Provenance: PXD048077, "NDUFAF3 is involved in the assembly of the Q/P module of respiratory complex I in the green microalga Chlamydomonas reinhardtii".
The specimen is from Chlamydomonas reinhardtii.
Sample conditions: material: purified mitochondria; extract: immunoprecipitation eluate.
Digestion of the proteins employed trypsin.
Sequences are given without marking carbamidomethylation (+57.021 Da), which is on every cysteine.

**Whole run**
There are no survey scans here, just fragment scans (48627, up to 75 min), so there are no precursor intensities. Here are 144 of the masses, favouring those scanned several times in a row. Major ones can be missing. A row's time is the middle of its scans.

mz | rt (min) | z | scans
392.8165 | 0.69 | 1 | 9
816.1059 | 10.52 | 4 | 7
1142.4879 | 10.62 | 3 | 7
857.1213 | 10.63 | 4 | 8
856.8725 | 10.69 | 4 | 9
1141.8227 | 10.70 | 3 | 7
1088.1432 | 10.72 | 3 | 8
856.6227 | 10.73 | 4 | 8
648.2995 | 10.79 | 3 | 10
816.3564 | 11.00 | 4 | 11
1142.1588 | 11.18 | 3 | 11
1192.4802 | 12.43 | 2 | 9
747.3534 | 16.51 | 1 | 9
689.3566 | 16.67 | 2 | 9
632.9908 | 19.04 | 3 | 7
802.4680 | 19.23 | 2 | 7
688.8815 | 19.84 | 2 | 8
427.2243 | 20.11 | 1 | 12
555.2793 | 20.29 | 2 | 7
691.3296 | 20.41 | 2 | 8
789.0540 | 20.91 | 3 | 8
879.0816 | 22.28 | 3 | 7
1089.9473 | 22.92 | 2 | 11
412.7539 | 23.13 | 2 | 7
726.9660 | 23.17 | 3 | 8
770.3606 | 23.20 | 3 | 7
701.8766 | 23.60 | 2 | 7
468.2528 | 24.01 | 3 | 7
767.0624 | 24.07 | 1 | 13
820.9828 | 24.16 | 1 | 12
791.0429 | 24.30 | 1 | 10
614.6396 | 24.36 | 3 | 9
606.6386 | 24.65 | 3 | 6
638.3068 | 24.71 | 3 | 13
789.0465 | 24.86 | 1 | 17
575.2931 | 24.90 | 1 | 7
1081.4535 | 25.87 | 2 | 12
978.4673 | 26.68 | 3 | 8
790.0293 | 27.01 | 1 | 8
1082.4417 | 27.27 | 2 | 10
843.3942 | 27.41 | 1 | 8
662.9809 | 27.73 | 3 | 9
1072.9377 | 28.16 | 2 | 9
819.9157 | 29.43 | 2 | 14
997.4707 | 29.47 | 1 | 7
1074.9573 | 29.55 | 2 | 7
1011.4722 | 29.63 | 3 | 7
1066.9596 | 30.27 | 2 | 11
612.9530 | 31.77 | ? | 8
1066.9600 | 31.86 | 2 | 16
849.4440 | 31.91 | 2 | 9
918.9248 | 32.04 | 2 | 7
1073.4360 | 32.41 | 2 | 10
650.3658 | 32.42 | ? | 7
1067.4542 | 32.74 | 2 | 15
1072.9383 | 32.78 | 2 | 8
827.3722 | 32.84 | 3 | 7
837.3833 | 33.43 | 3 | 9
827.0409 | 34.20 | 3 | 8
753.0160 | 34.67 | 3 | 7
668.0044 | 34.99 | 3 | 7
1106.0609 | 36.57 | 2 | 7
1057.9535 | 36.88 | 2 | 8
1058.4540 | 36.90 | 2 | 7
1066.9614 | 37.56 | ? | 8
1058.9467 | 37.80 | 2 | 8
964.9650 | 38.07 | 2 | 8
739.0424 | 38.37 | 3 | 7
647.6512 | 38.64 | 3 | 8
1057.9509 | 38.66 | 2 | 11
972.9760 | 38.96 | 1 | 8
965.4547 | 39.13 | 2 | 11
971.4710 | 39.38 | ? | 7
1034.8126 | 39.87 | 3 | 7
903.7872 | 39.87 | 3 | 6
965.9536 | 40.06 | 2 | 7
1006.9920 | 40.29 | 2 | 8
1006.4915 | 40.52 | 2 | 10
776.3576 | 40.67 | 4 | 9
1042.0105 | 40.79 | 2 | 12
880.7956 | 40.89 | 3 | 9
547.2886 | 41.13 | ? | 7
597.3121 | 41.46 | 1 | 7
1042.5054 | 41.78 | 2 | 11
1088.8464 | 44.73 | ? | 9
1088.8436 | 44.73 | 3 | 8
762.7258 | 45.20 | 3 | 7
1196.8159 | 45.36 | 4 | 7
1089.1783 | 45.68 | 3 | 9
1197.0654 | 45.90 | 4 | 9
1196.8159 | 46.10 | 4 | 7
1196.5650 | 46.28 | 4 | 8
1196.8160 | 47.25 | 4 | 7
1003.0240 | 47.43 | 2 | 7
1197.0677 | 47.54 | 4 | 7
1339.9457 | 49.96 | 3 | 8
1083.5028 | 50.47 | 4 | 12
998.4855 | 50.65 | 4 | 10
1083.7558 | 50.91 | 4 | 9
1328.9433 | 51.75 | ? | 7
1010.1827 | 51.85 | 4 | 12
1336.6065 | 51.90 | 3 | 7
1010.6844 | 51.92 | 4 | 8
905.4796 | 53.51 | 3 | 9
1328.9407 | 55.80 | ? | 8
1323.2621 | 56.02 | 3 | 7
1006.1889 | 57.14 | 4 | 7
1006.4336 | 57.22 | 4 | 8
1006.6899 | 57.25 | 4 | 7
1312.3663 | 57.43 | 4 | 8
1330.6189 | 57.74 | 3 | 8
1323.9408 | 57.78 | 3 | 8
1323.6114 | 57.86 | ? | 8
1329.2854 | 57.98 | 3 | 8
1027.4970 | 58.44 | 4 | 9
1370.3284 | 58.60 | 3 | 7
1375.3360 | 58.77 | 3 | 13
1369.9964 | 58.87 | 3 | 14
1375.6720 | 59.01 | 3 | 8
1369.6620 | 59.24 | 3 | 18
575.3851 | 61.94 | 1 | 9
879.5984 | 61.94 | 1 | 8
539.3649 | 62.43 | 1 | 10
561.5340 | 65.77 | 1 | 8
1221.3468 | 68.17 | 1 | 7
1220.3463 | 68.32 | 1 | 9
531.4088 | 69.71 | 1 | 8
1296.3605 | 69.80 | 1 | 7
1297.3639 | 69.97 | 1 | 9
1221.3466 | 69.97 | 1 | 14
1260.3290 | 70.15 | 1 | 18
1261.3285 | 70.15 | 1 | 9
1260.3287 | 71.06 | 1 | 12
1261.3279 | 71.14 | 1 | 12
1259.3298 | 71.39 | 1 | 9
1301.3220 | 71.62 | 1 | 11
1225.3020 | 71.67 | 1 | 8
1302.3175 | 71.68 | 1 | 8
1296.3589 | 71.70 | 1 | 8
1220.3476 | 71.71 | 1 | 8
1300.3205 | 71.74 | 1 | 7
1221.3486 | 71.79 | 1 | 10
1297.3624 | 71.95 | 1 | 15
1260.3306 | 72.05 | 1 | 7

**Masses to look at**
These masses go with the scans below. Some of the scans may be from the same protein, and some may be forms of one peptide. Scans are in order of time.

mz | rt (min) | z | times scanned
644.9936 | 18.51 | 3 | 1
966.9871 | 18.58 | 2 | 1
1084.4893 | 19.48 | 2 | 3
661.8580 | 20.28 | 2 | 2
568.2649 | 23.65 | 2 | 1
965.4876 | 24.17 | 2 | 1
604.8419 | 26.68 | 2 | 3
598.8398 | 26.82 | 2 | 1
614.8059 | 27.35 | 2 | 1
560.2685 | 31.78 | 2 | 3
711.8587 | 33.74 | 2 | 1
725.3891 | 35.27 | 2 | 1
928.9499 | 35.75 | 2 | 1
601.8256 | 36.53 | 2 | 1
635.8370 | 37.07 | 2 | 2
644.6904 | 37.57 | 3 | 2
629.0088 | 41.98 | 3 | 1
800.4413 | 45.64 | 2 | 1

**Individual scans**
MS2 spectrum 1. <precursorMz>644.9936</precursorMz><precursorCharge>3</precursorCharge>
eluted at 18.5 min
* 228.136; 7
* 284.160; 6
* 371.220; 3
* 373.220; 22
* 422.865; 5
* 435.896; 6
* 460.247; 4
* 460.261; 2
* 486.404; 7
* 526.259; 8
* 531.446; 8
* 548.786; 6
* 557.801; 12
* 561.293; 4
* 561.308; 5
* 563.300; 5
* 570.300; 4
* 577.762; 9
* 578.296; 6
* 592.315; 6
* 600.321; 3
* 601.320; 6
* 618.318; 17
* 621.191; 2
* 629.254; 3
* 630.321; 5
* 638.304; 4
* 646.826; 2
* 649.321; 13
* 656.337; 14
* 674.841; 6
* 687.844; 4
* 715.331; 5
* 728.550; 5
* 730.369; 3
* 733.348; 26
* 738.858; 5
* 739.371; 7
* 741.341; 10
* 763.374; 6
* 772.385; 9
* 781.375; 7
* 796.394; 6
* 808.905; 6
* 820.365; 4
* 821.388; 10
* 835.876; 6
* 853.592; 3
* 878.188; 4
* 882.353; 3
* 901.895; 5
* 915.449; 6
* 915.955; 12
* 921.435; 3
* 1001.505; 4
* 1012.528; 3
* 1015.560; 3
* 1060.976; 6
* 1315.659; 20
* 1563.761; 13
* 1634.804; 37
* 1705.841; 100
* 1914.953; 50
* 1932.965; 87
Putative peptide: NLAASQALKDTSDGTSPTR
Certainty: 0.99
Competing matches: none
Protein: Uncharacterized protein (CHLRE_02g095149v5, A0A2K3E1X6)
Assignments: y17 1705.841, precursor 1932.965, y16 1634.804, y7 733.348, y3 373.220, b13 1315.659, y6 618.318, b7 656.337, y15 1563.761, b13-H2O^2+ 649.321, b2 228.136, y16-H2O^2+ 808.905, b11-NH3^2+ 548.786, y13^2+ 674.841, y7-H2O 715.331, y14^2+ 738.858, y12-H2O^2+ 630.321, y4 460.247, y5 561.293, y8 820.365, y6-H2O 600.321, y14-NH3^2+ 730.369, b10 1012.528, y9 921.435

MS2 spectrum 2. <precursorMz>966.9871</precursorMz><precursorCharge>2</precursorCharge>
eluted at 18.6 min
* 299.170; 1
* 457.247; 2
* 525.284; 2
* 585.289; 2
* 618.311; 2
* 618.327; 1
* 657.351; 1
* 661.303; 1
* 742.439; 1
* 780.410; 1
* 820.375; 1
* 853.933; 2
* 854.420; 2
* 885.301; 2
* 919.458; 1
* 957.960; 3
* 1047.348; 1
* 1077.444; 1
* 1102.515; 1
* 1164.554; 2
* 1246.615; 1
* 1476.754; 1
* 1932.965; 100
Putative peptide: NLAASQALKDTSDGTSPTR
Certainty: 0.90
Competing matches: none
Protein: Uncharacterized protein (CHLRE_02g095149v5, A0A2K3E1X6)
Assignments: precursor 1932.965, b6 585.289, y11 1164.554, b5 457.247, y8 820.375, y14 1476.754, b3 299.170, y6 618.327

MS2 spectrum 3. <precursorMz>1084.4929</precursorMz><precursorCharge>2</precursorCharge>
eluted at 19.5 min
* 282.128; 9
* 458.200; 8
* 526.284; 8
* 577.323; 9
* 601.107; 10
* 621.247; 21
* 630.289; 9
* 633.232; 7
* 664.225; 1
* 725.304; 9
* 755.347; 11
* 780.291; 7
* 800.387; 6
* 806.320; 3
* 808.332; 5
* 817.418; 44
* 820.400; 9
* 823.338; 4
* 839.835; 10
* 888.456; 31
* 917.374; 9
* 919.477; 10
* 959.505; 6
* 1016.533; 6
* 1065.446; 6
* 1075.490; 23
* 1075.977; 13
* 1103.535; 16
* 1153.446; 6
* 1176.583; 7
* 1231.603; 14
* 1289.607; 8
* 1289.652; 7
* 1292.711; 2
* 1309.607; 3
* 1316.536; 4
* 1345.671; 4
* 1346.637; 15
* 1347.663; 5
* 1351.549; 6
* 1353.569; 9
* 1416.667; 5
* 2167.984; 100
Putative peptide: QMEEYAAGGGASGAAPGSSSGGLR
Certainty: 0.90
Competing matches: none
Protein: Uncharacterized protein (CHLRE_03g148300v5, A0A2K3DVI2)
Assignments: precursor 2167.984, y9 817.418, y10 888.456, precursor-H2O^2+ 1075.490, y13 1103.535, y15 1231.603, precursor-NH3^2+ 1075.977, b11 1065.446, y11 959.505, y9-NH3 800.387, b15 1351.549, y18 1416.667, b7 823.338, y17 1345.671, b5-NH3 664.225

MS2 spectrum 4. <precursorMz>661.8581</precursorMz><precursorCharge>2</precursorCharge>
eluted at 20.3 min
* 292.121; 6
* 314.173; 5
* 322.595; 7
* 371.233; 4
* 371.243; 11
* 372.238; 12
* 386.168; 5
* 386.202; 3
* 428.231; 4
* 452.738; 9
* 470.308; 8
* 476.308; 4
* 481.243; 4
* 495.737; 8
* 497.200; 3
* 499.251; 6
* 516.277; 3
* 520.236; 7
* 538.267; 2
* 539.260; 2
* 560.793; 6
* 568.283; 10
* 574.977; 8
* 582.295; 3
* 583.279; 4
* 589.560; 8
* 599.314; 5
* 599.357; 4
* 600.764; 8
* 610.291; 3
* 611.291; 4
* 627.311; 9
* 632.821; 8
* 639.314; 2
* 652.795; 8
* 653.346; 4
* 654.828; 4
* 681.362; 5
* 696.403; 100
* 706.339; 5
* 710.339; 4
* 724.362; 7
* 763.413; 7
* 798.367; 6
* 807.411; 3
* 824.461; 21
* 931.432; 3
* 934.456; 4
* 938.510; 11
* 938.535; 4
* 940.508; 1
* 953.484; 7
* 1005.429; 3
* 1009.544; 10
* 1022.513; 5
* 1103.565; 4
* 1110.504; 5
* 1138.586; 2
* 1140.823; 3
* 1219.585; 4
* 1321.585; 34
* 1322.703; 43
Putative peptide: LAEANQPEVPVR
Certainty: 0.99
Competing matches: none
Protein: Uncharacterized protein (CHLRE_16g684950v5, A8IS96)
Assignments: y6 696.403, precursor 1322.703, y7 824.461, y3 371.243, y8 938.510, y9 1009.544, b6 627.311, y4 470.308, b7 724.362, b5 499.251, y10-H2O^2+ 560.793, int AEAN 386.168, b3 314.173, a6 599.314, b9-H2O 934.456, y5 599.357, precursor-NH3^2+ 653.346, b5-H2O 481.243, b6-NH3 610.291, y10 1138.586

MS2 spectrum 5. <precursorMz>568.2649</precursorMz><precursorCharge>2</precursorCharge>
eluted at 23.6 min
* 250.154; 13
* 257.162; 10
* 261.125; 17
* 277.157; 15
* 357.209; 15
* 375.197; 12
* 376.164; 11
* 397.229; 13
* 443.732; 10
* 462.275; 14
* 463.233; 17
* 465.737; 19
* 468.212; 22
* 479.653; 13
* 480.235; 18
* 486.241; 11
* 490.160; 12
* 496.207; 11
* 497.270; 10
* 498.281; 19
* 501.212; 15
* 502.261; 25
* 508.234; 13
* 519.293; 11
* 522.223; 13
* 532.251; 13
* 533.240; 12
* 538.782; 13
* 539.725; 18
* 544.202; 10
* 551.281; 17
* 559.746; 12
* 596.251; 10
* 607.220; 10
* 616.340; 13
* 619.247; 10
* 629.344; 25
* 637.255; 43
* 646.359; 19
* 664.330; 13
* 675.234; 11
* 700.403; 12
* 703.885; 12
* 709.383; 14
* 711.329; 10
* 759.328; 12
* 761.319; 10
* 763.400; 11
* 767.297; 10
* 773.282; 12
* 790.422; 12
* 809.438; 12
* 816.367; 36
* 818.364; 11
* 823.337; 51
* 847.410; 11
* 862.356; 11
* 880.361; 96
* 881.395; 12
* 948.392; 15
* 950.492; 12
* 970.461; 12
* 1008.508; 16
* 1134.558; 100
Putative peptide: AALGWDM(+15.99)EAR
Certainty: 0.90
Competing matches: none
Protein: Uncharacterized protein (CHLRE_16g684950v5, A8IS96)
Assignments: y7 880.361, y6 823.337, y5 637.255, precursor-NH3^2+ 559.746, y3 375.197, y7-H2O 862.356, y5-H2O 619.247, b7 761.319

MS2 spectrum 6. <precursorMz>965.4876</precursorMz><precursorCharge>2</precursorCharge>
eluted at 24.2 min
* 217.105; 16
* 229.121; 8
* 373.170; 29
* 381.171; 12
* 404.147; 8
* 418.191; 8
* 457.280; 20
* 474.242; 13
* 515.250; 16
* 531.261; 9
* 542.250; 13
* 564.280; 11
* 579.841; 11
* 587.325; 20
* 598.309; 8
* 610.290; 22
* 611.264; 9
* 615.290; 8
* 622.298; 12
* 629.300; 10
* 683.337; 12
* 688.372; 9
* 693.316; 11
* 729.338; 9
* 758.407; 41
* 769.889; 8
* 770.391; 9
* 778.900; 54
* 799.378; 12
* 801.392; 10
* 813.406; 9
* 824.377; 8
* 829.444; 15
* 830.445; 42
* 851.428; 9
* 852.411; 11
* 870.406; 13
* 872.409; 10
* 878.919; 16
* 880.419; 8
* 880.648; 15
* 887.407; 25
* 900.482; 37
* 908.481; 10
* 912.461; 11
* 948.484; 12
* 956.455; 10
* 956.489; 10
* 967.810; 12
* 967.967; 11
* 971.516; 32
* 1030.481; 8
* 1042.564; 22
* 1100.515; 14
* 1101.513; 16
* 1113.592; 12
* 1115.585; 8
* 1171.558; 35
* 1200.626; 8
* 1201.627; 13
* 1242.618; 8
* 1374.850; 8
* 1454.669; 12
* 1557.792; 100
Putative peptide: DLGSPASTSAAAAAATEPAAAK isolated at M+1
Certainty: 0.99
Competing matches: none
Protein: Tim44-like domain-containing protein (CHLRE_12g511100v5, A0A2K3D2K2)
Assignments: y18^2+ 778.900, y9 iso1 830.445, y8 758.407, y10 900.482, b14 1171.558, y11 971.516, b4 373.170, b10 887.407, y12 1042.564, b7-H2O 610.290, y5 457.280, int PASTSA 515.250, b13 iso1 1101.513, y9 829.444, b13 1100.515, y14 iso1 1201.627, y13 1113.592, b17-H2O 1454.669, precursor-NH3^2+ 956.455, b8 729.338, y19-H2O^2+ 813.406, y18-NH3^2+ 770.391, b15 1242.618, b2 229.121, y14 1200.626, y18-H2O^2+ 769.889

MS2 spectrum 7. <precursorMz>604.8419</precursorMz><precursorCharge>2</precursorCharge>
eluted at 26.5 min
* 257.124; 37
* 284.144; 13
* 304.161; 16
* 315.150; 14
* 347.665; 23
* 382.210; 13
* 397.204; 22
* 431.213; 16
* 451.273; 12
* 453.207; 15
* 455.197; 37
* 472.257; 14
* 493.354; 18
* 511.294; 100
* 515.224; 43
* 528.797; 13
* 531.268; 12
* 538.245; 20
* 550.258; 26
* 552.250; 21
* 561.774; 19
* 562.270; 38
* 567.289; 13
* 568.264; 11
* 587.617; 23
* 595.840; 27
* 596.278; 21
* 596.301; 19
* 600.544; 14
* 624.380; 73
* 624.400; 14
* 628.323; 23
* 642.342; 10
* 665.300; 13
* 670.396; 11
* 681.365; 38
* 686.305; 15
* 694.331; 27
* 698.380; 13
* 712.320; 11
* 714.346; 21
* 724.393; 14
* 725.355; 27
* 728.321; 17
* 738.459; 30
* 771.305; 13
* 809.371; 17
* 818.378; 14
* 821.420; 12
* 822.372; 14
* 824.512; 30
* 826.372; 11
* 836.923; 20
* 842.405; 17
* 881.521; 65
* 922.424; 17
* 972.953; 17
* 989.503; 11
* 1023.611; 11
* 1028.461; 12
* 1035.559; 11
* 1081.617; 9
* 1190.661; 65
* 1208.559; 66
Putative peptide: QGAAGSLLPPAAR
Certainty: 0.99
Competing matches: none
Protein: Uncharacterized protein (CHLRE_16g684950v5, A8IS96)
Assignments: y5 511.294, y6 624.380, y9 881.521, b8-NH3 681.365, b3 257.124, y8 824.512, precursor-H2O^2+ 595.840, b7-H2O 567.289, b8 698.380, b7-NH3 568.264, y11 1023.611

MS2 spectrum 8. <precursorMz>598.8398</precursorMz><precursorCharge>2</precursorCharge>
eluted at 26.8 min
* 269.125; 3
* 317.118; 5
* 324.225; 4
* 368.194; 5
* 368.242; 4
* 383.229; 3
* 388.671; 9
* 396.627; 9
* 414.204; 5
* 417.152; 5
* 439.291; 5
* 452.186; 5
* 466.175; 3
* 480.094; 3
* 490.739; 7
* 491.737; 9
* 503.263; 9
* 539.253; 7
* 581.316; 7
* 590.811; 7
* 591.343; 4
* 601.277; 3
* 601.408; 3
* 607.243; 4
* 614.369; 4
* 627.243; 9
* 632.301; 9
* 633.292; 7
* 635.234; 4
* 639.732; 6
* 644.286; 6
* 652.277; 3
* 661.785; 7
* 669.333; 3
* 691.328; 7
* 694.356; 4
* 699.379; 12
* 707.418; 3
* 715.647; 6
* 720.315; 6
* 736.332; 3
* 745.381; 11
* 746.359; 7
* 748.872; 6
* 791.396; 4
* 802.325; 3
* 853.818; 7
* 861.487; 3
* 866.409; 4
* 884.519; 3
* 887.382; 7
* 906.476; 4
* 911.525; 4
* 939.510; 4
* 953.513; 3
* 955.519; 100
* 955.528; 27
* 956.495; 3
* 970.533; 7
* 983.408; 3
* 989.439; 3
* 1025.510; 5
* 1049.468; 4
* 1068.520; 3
Putative peptide: LQPILEQAER
Certainty: 0.50
Competing matches: none
Protein: Tim44-like domain-containing protein (CHLRE_12g511100v5, A0A2K3D2K2), if the peptide is right
Assignments: y8 955.519, y6 745.381, y4 503.263, y5 632.301

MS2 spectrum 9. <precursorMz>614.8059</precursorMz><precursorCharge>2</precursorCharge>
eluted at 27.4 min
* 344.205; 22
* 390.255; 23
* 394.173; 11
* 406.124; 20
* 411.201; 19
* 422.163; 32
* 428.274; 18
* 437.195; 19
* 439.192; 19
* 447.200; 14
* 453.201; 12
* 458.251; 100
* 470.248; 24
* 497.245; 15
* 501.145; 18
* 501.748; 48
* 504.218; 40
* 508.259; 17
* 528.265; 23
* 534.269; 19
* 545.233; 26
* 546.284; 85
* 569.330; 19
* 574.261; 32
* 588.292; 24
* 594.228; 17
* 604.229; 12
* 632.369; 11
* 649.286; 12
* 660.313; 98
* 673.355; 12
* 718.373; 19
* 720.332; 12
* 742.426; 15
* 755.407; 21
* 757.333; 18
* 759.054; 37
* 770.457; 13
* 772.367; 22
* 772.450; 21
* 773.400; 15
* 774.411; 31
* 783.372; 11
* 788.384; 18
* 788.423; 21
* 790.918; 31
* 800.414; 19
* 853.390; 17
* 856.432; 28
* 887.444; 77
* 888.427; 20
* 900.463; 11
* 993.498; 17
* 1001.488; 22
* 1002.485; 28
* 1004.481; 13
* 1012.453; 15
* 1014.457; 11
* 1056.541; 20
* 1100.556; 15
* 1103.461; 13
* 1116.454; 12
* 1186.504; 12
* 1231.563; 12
Putative peptide: GAVNNLDSPWR
Certainty: 0.95
Competing matches: none
Protein: Tim44-like domain-containing protein (CHLRE_12g511100v5, A0A2K3D2K2)
Assignments: y3 458.251, y5 660.313, y7 887.444, y8 iso1 1002.485, y4-NH3 528.265, y8 1001.488, b5-NH3 439.192, y9 1100.556, y6 773.400

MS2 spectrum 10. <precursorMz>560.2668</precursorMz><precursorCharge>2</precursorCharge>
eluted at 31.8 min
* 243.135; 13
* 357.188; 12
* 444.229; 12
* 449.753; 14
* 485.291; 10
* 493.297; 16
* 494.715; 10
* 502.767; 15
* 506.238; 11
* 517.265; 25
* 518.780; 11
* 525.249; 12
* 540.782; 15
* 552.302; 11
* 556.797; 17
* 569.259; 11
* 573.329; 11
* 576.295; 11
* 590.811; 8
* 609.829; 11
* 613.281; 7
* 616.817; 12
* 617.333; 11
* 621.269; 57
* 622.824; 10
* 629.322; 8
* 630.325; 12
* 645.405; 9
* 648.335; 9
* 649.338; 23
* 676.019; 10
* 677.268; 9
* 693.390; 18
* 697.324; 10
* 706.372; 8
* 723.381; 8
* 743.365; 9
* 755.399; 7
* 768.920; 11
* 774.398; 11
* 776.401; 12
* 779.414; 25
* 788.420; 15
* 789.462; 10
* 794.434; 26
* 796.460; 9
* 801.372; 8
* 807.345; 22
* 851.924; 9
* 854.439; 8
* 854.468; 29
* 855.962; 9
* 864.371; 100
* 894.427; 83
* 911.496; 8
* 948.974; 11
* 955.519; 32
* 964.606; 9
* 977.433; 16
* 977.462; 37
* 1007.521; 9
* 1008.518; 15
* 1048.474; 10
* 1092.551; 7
Compared with scan 5, this peptide measures about 16.00 Da lighter. Shifted by that mass: that scan's y5 to 621.269, y6 to 807.345, y7 to 864.371.
Putative peptide: AALGWDMEAR
Certainty: 0.99
Competing matches: none
Protein: Uncharacterized protein (CHLRE_16g684950v5, A8IS96)
Assignments: y7 864.371, y5 621.269, y8 977.462, y6 807.345, y3-H2O 357.188, y4 506.238, y9 1048.474

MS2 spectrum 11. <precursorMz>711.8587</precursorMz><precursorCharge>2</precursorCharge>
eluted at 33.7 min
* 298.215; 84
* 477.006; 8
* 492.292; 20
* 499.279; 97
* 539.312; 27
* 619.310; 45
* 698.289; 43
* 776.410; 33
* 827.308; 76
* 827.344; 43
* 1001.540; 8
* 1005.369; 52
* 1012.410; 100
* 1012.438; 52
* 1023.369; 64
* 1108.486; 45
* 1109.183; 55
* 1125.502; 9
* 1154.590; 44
Putative peptide: LAILNAECYAER
Certainty: 0.90
Competing matches: none
Protein: ATP-dependent Clp protease proteolytic subunit (CHLRE_07g331500v5, A8IH07)
Assignments: y8 1012.410, b3 298.215, y9-NH3 1108.486, y5 698.289, y6 827.344, y9 1125.502

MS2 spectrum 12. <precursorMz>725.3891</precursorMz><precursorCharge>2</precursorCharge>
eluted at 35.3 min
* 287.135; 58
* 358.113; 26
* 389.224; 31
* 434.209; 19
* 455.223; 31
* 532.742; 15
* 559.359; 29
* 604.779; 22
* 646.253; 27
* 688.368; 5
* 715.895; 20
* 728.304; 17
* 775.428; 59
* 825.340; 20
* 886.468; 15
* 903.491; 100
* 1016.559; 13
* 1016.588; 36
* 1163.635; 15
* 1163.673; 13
Putative peptide: SAQFIQESVATLR
Certainty: 0.90
Competing matches: none
Protein: Methyltransferase type 11 domain-containing protein (CHLRE_06g286350v5, A0A2K3DQ49)
Assignments: y8 903.491, y7 775.428, b3 287.135, y5 559.359, b4 434.209, y8-NH3 886.468, y10 1163.635, y9 1016.559

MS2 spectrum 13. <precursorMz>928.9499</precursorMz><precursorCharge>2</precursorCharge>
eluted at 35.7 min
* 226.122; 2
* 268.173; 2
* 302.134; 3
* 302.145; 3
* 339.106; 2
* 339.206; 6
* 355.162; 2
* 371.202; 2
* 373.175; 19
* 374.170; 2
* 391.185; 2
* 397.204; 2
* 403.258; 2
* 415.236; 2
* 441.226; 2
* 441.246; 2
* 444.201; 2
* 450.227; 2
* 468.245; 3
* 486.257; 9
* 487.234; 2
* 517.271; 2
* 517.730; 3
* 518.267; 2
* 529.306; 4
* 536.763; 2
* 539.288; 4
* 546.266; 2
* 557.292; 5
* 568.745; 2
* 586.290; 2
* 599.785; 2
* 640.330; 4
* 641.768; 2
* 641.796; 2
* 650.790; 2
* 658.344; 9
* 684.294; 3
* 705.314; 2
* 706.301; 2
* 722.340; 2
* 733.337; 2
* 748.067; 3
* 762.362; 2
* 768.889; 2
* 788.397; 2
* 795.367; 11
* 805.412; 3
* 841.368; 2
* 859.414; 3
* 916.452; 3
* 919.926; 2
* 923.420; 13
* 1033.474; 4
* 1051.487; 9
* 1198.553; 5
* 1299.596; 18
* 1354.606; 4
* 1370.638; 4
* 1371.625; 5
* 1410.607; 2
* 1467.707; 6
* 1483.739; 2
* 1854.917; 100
Putative peptide: TAEAIATFQQDYDNIR isolated at M+1
Certainty: 0.99
Competing matches: none
Protein: Methyltransferase type 11 domain-containing protein (CHLRE_06g286350v5, A0A2K3DQ49)
Assignments: b4 373.175, y10 1299.596, y7 923.420, y6 795.367, b5 486.257, y8 1051.487, b7 658.344, y9 1198.553, b6 557.292, b6-H2O 539.288, b7-H2O 640.330, y11 1370.638, y8-H2O 1033.474, b5-H2O 468.245, b8 805.412, y8-NH3^2+ 517.730, b3 302.134, b9-NH3 916.452, precursor-NH3^2+ 919.926, y10-NH3^2+ 641.796, b4-H2O 355.162, y13-H2O^2+ 768.889, y9^2+ 599.785, y12 1483.739, y4 517.271

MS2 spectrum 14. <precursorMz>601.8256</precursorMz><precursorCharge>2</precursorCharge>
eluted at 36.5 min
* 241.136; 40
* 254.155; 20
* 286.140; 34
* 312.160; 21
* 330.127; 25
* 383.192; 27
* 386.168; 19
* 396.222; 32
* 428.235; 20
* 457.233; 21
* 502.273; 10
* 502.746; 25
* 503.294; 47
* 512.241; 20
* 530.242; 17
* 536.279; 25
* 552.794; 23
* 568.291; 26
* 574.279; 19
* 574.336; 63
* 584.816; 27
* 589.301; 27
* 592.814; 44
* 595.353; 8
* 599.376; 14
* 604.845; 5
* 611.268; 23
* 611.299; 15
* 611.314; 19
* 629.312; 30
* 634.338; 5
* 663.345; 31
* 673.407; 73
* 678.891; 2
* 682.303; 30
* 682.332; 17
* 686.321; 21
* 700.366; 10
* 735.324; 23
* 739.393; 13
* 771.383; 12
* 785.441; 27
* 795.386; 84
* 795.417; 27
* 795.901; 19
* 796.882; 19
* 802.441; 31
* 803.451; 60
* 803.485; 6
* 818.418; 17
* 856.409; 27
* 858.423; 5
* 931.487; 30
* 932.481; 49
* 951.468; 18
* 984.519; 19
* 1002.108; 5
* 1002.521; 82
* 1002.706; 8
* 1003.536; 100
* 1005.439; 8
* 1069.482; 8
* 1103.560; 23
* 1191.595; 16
Putative peptide: VTAEEVAAWVK
Certainty: 0.99
Competing matches: none
Protein: Uncharacterized protein (CHLRE_03g148300v5, A0A2K3DVI2)
Assignments: y9 1002.521, y6 673.407, y5 574.336, y4 503.294, precursor-H2O^2+ 592.814, y7 802.441, b6 629.312, y8 931.487, b4-H2O 383.192, int AEE 330.127, y10 1103.560, y9-H2O 984.519, b7-H2O 682.332, b5 530.242, b6-H2O 611.299, b8 771.383

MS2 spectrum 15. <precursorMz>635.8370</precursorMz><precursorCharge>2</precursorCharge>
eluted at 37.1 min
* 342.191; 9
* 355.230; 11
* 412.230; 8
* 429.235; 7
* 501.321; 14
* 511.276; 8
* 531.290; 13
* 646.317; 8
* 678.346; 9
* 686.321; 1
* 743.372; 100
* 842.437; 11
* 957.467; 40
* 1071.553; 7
Putative peptide: SLLDVPDNLER
Certainty: 0.99
Competing matches: none
Protein: GrpE protein homolog (CHLRE_08g370450v5, A8JES1)
Assignments: y6 743.372, y8 957.467, y4 531.290, y7 842.437, y5 646.317, b4 429.235

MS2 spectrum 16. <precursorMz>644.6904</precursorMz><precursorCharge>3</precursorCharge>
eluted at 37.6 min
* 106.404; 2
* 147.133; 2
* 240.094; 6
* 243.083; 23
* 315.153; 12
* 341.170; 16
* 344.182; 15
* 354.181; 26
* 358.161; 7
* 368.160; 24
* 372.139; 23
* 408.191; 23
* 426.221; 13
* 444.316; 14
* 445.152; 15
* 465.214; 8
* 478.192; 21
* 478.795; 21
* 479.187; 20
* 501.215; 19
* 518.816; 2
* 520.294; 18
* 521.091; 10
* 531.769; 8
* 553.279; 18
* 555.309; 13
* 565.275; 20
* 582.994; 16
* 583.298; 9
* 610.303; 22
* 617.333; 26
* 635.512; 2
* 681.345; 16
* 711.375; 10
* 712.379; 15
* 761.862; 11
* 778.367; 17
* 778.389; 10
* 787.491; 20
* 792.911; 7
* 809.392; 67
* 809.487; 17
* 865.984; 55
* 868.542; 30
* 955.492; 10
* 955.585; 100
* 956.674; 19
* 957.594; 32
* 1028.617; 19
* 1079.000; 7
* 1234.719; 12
Putative peptide: AQPQQQQPAPATELALLK
Certainty: 0.90
Competing matches: none
Protein: Uncharacterized protein (CHLRE_03g148300v5, A0A2K3DVI2)
Assignments: y9 955.585, b7 809.392, int QPQ 354.181, b4-NH3 408.191, y7 787.491, b5 553.279, b6 681.345, int TEL 344.182, y4 444.316, y12-NH3 1234.719

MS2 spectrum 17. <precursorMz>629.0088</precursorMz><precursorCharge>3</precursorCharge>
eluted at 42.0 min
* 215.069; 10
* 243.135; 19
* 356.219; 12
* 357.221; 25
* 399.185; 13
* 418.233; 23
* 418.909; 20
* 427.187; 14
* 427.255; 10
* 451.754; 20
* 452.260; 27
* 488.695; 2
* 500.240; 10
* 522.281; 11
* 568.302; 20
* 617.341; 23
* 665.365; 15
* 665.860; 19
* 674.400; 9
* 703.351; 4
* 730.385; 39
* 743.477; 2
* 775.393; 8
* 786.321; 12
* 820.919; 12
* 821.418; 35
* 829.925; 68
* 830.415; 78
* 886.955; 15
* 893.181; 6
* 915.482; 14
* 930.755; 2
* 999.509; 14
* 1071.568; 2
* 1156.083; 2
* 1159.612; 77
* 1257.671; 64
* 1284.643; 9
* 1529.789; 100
Putative peptide: LLEAEAVAADLDLTRER
Certainty: 0.90
Competing matches: none
Protein: Uncharacterized protein (CHLRE_03g148300v5, A0A2K3DVI2)
Assignments: y14 1529.789, y10 1159.612, y15^2+ 829.925, y15-NH3^2+ 821.418, y7^2+ 451.754, int LE 243.135, y12^2+ 665.365, y8-H2O 999.509, b3 356.219, y15-H2O^2+ 820.919, b4 427.255, y5 674.400

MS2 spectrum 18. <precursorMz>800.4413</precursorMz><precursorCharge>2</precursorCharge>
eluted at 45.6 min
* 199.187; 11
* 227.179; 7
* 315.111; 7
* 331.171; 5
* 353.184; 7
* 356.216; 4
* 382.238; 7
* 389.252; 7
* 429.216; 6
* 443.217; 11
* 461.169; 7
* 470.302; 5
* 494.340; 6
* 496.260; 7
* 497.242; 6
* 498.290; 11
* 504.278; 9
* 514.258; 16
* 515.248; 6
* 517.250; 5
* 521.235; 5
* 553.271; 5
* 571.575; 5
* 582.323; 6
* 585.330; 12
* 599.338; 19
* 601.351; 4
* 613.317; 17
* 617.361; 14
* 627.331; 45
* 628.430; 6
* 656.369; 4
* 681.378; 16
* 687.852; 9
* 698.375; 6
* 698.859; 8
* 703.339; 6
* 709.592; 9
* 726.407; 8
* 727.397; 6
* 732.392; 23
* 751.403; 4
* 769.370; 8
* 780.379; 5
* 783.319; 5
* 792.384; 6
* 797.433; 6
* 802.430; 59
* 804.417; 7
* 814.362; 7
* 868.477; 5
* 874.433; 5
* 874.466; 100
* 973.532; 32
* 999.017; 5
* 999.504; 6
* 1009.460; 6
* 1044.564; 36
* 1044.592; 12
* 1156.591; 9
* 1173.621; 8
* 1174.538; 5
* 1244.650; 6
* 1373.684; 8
Compared with scan 17, the neutral mass is about 285.14 Da lighter. The peaks in common include scan 17's b3. Moved by the same mass: that scan's y10 to 874.466 (y8 here), y14 to 1244.650 (y12 here).
Putative peptide: LLEAEAVAADLDLTR
Certainty: 0.99
Competing matches: none
Protein: Uncharacterized protein (CHLRE_03g148300v5, A0A2K3DVI2)
Assignments: y8 874.466, b6 627.331, y10 1044.564, y9 973.532, y6 732.392, a6 599.338, y5 617.361, int LEAE 443.217, y11-NH3 1156.591, y4 504.278, y11 1173.621, y13 1373.684, b7 726.407, b2 227.179, y3 389.252, y8-NH3^2+ 429.216, y12 1244.650, b8 797.433, b9 868.477, b3 356.216

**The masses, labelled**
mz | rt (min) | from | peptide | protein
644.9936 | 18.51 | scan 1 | NLAASQALKDTSDGTSPTR | Uncharacterized protein (A0A2K3E1X6)
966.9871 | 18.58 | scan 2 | NLAASQALKDTSDGTSPTR | Uncharacterized protein (A0A2K3E1X6)
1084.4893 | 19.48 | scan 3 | QMEEYAAGGGASGAAPGSSSGGLR | Uncharacterized protein (A0A2K3DVI2)
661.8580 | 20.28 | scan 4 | LAEANQPEVPVR | Uncharacterized protein (A8IS96)
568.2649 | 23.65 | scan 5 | AALGWDM(+15.99)EAR | Uncharacterized protein (A8IS96)
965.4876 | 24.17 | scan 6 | DLGSPASTSAAAAAATEPAAAK isolated at M+1 | Tim44-like domain-containing protein (A0A2K3D2K2)
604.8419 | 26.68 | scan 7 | QGAAGSLLPPAAR | Uncharacterized protein (A8IS96)
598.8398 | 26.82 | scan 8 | LQPILEQAER (uncertain) | Tim44-like domain-containing protein (A0A2K3D2K2), if the peptide is right
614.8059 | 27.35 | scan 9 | GAVNNLDSPWR | Tim44-like domain-containing protein (A0A2K3D2K2)
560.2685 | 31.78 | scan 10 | AALGWDMEAR | Uncharacterized protein (A8IS96)
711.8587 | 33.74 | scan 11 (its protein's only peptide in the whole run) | LAILNAECYAER | ATP-dependent Clp protease proteolytic subunit (A8IH07) (rests on one peptide)
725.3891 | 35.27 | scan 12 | SAQFIQESVATLR | Methyltransferase type 11 domain-containing protein (A0A2K3DQ49)
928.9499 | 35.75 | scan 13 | TAEAIATFQQDYDNIR isolated at M+1 | Methyltransferase type 11 domain-containing protein (A0A2K3DQ49)
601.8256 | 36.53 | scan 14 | VTAEEVAAWVK | Uncharacterized protein (A0A2K3DVI2)
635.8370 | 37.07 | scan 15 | SLLDVPDNLER | GrpE protein homolog (A8JES1)
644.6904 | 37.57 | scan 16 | AQPQQQQPAPATELALLK | Uncharacterized protein (A0A2K3DVI2)
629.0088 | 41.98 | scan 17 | LLEAEAVAADLDLTRER | Uncharacterized protein (A0A2K3DVI2)
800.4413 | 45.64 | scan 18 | LLEAEAVAADLDLTR | Uncharacterized protein (A0A2K3DVI2)

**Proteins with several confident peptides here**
- Scans 3, 14, 16, 17 and 18: 5 peptides of Uncharacterized protein (CHLRE_03g148300v5, A0A2K3DVI2). These scans cover residues 11-34, 122-139, 320-330 and 469-485 of its 960 residues.
- Scans 4, 5, 7 and 10: 3 peptides of Uncharacterized protein (CHLRE_16g684950v5, A8IS96). These scans cover residues 52-63, 85-94 and 110-122 of its 132 residues.
- Scans 6 and 9: 2 peptides of Tim44-like domain-containing protein (CHLRE_12g511100v5, A0A2K3D2K2). These scans cover residues 87-108 and 448-458 of its 463 residues. Scan 8 may belong here too.
- Scans 12 and 13: 2 peptides of Methyltransferase type 11 domain-containing protein (CHLRE_06g286350v5, A0A2K3DQ49). These scans cover residues 242-257 and 284-296 of its 568 residues.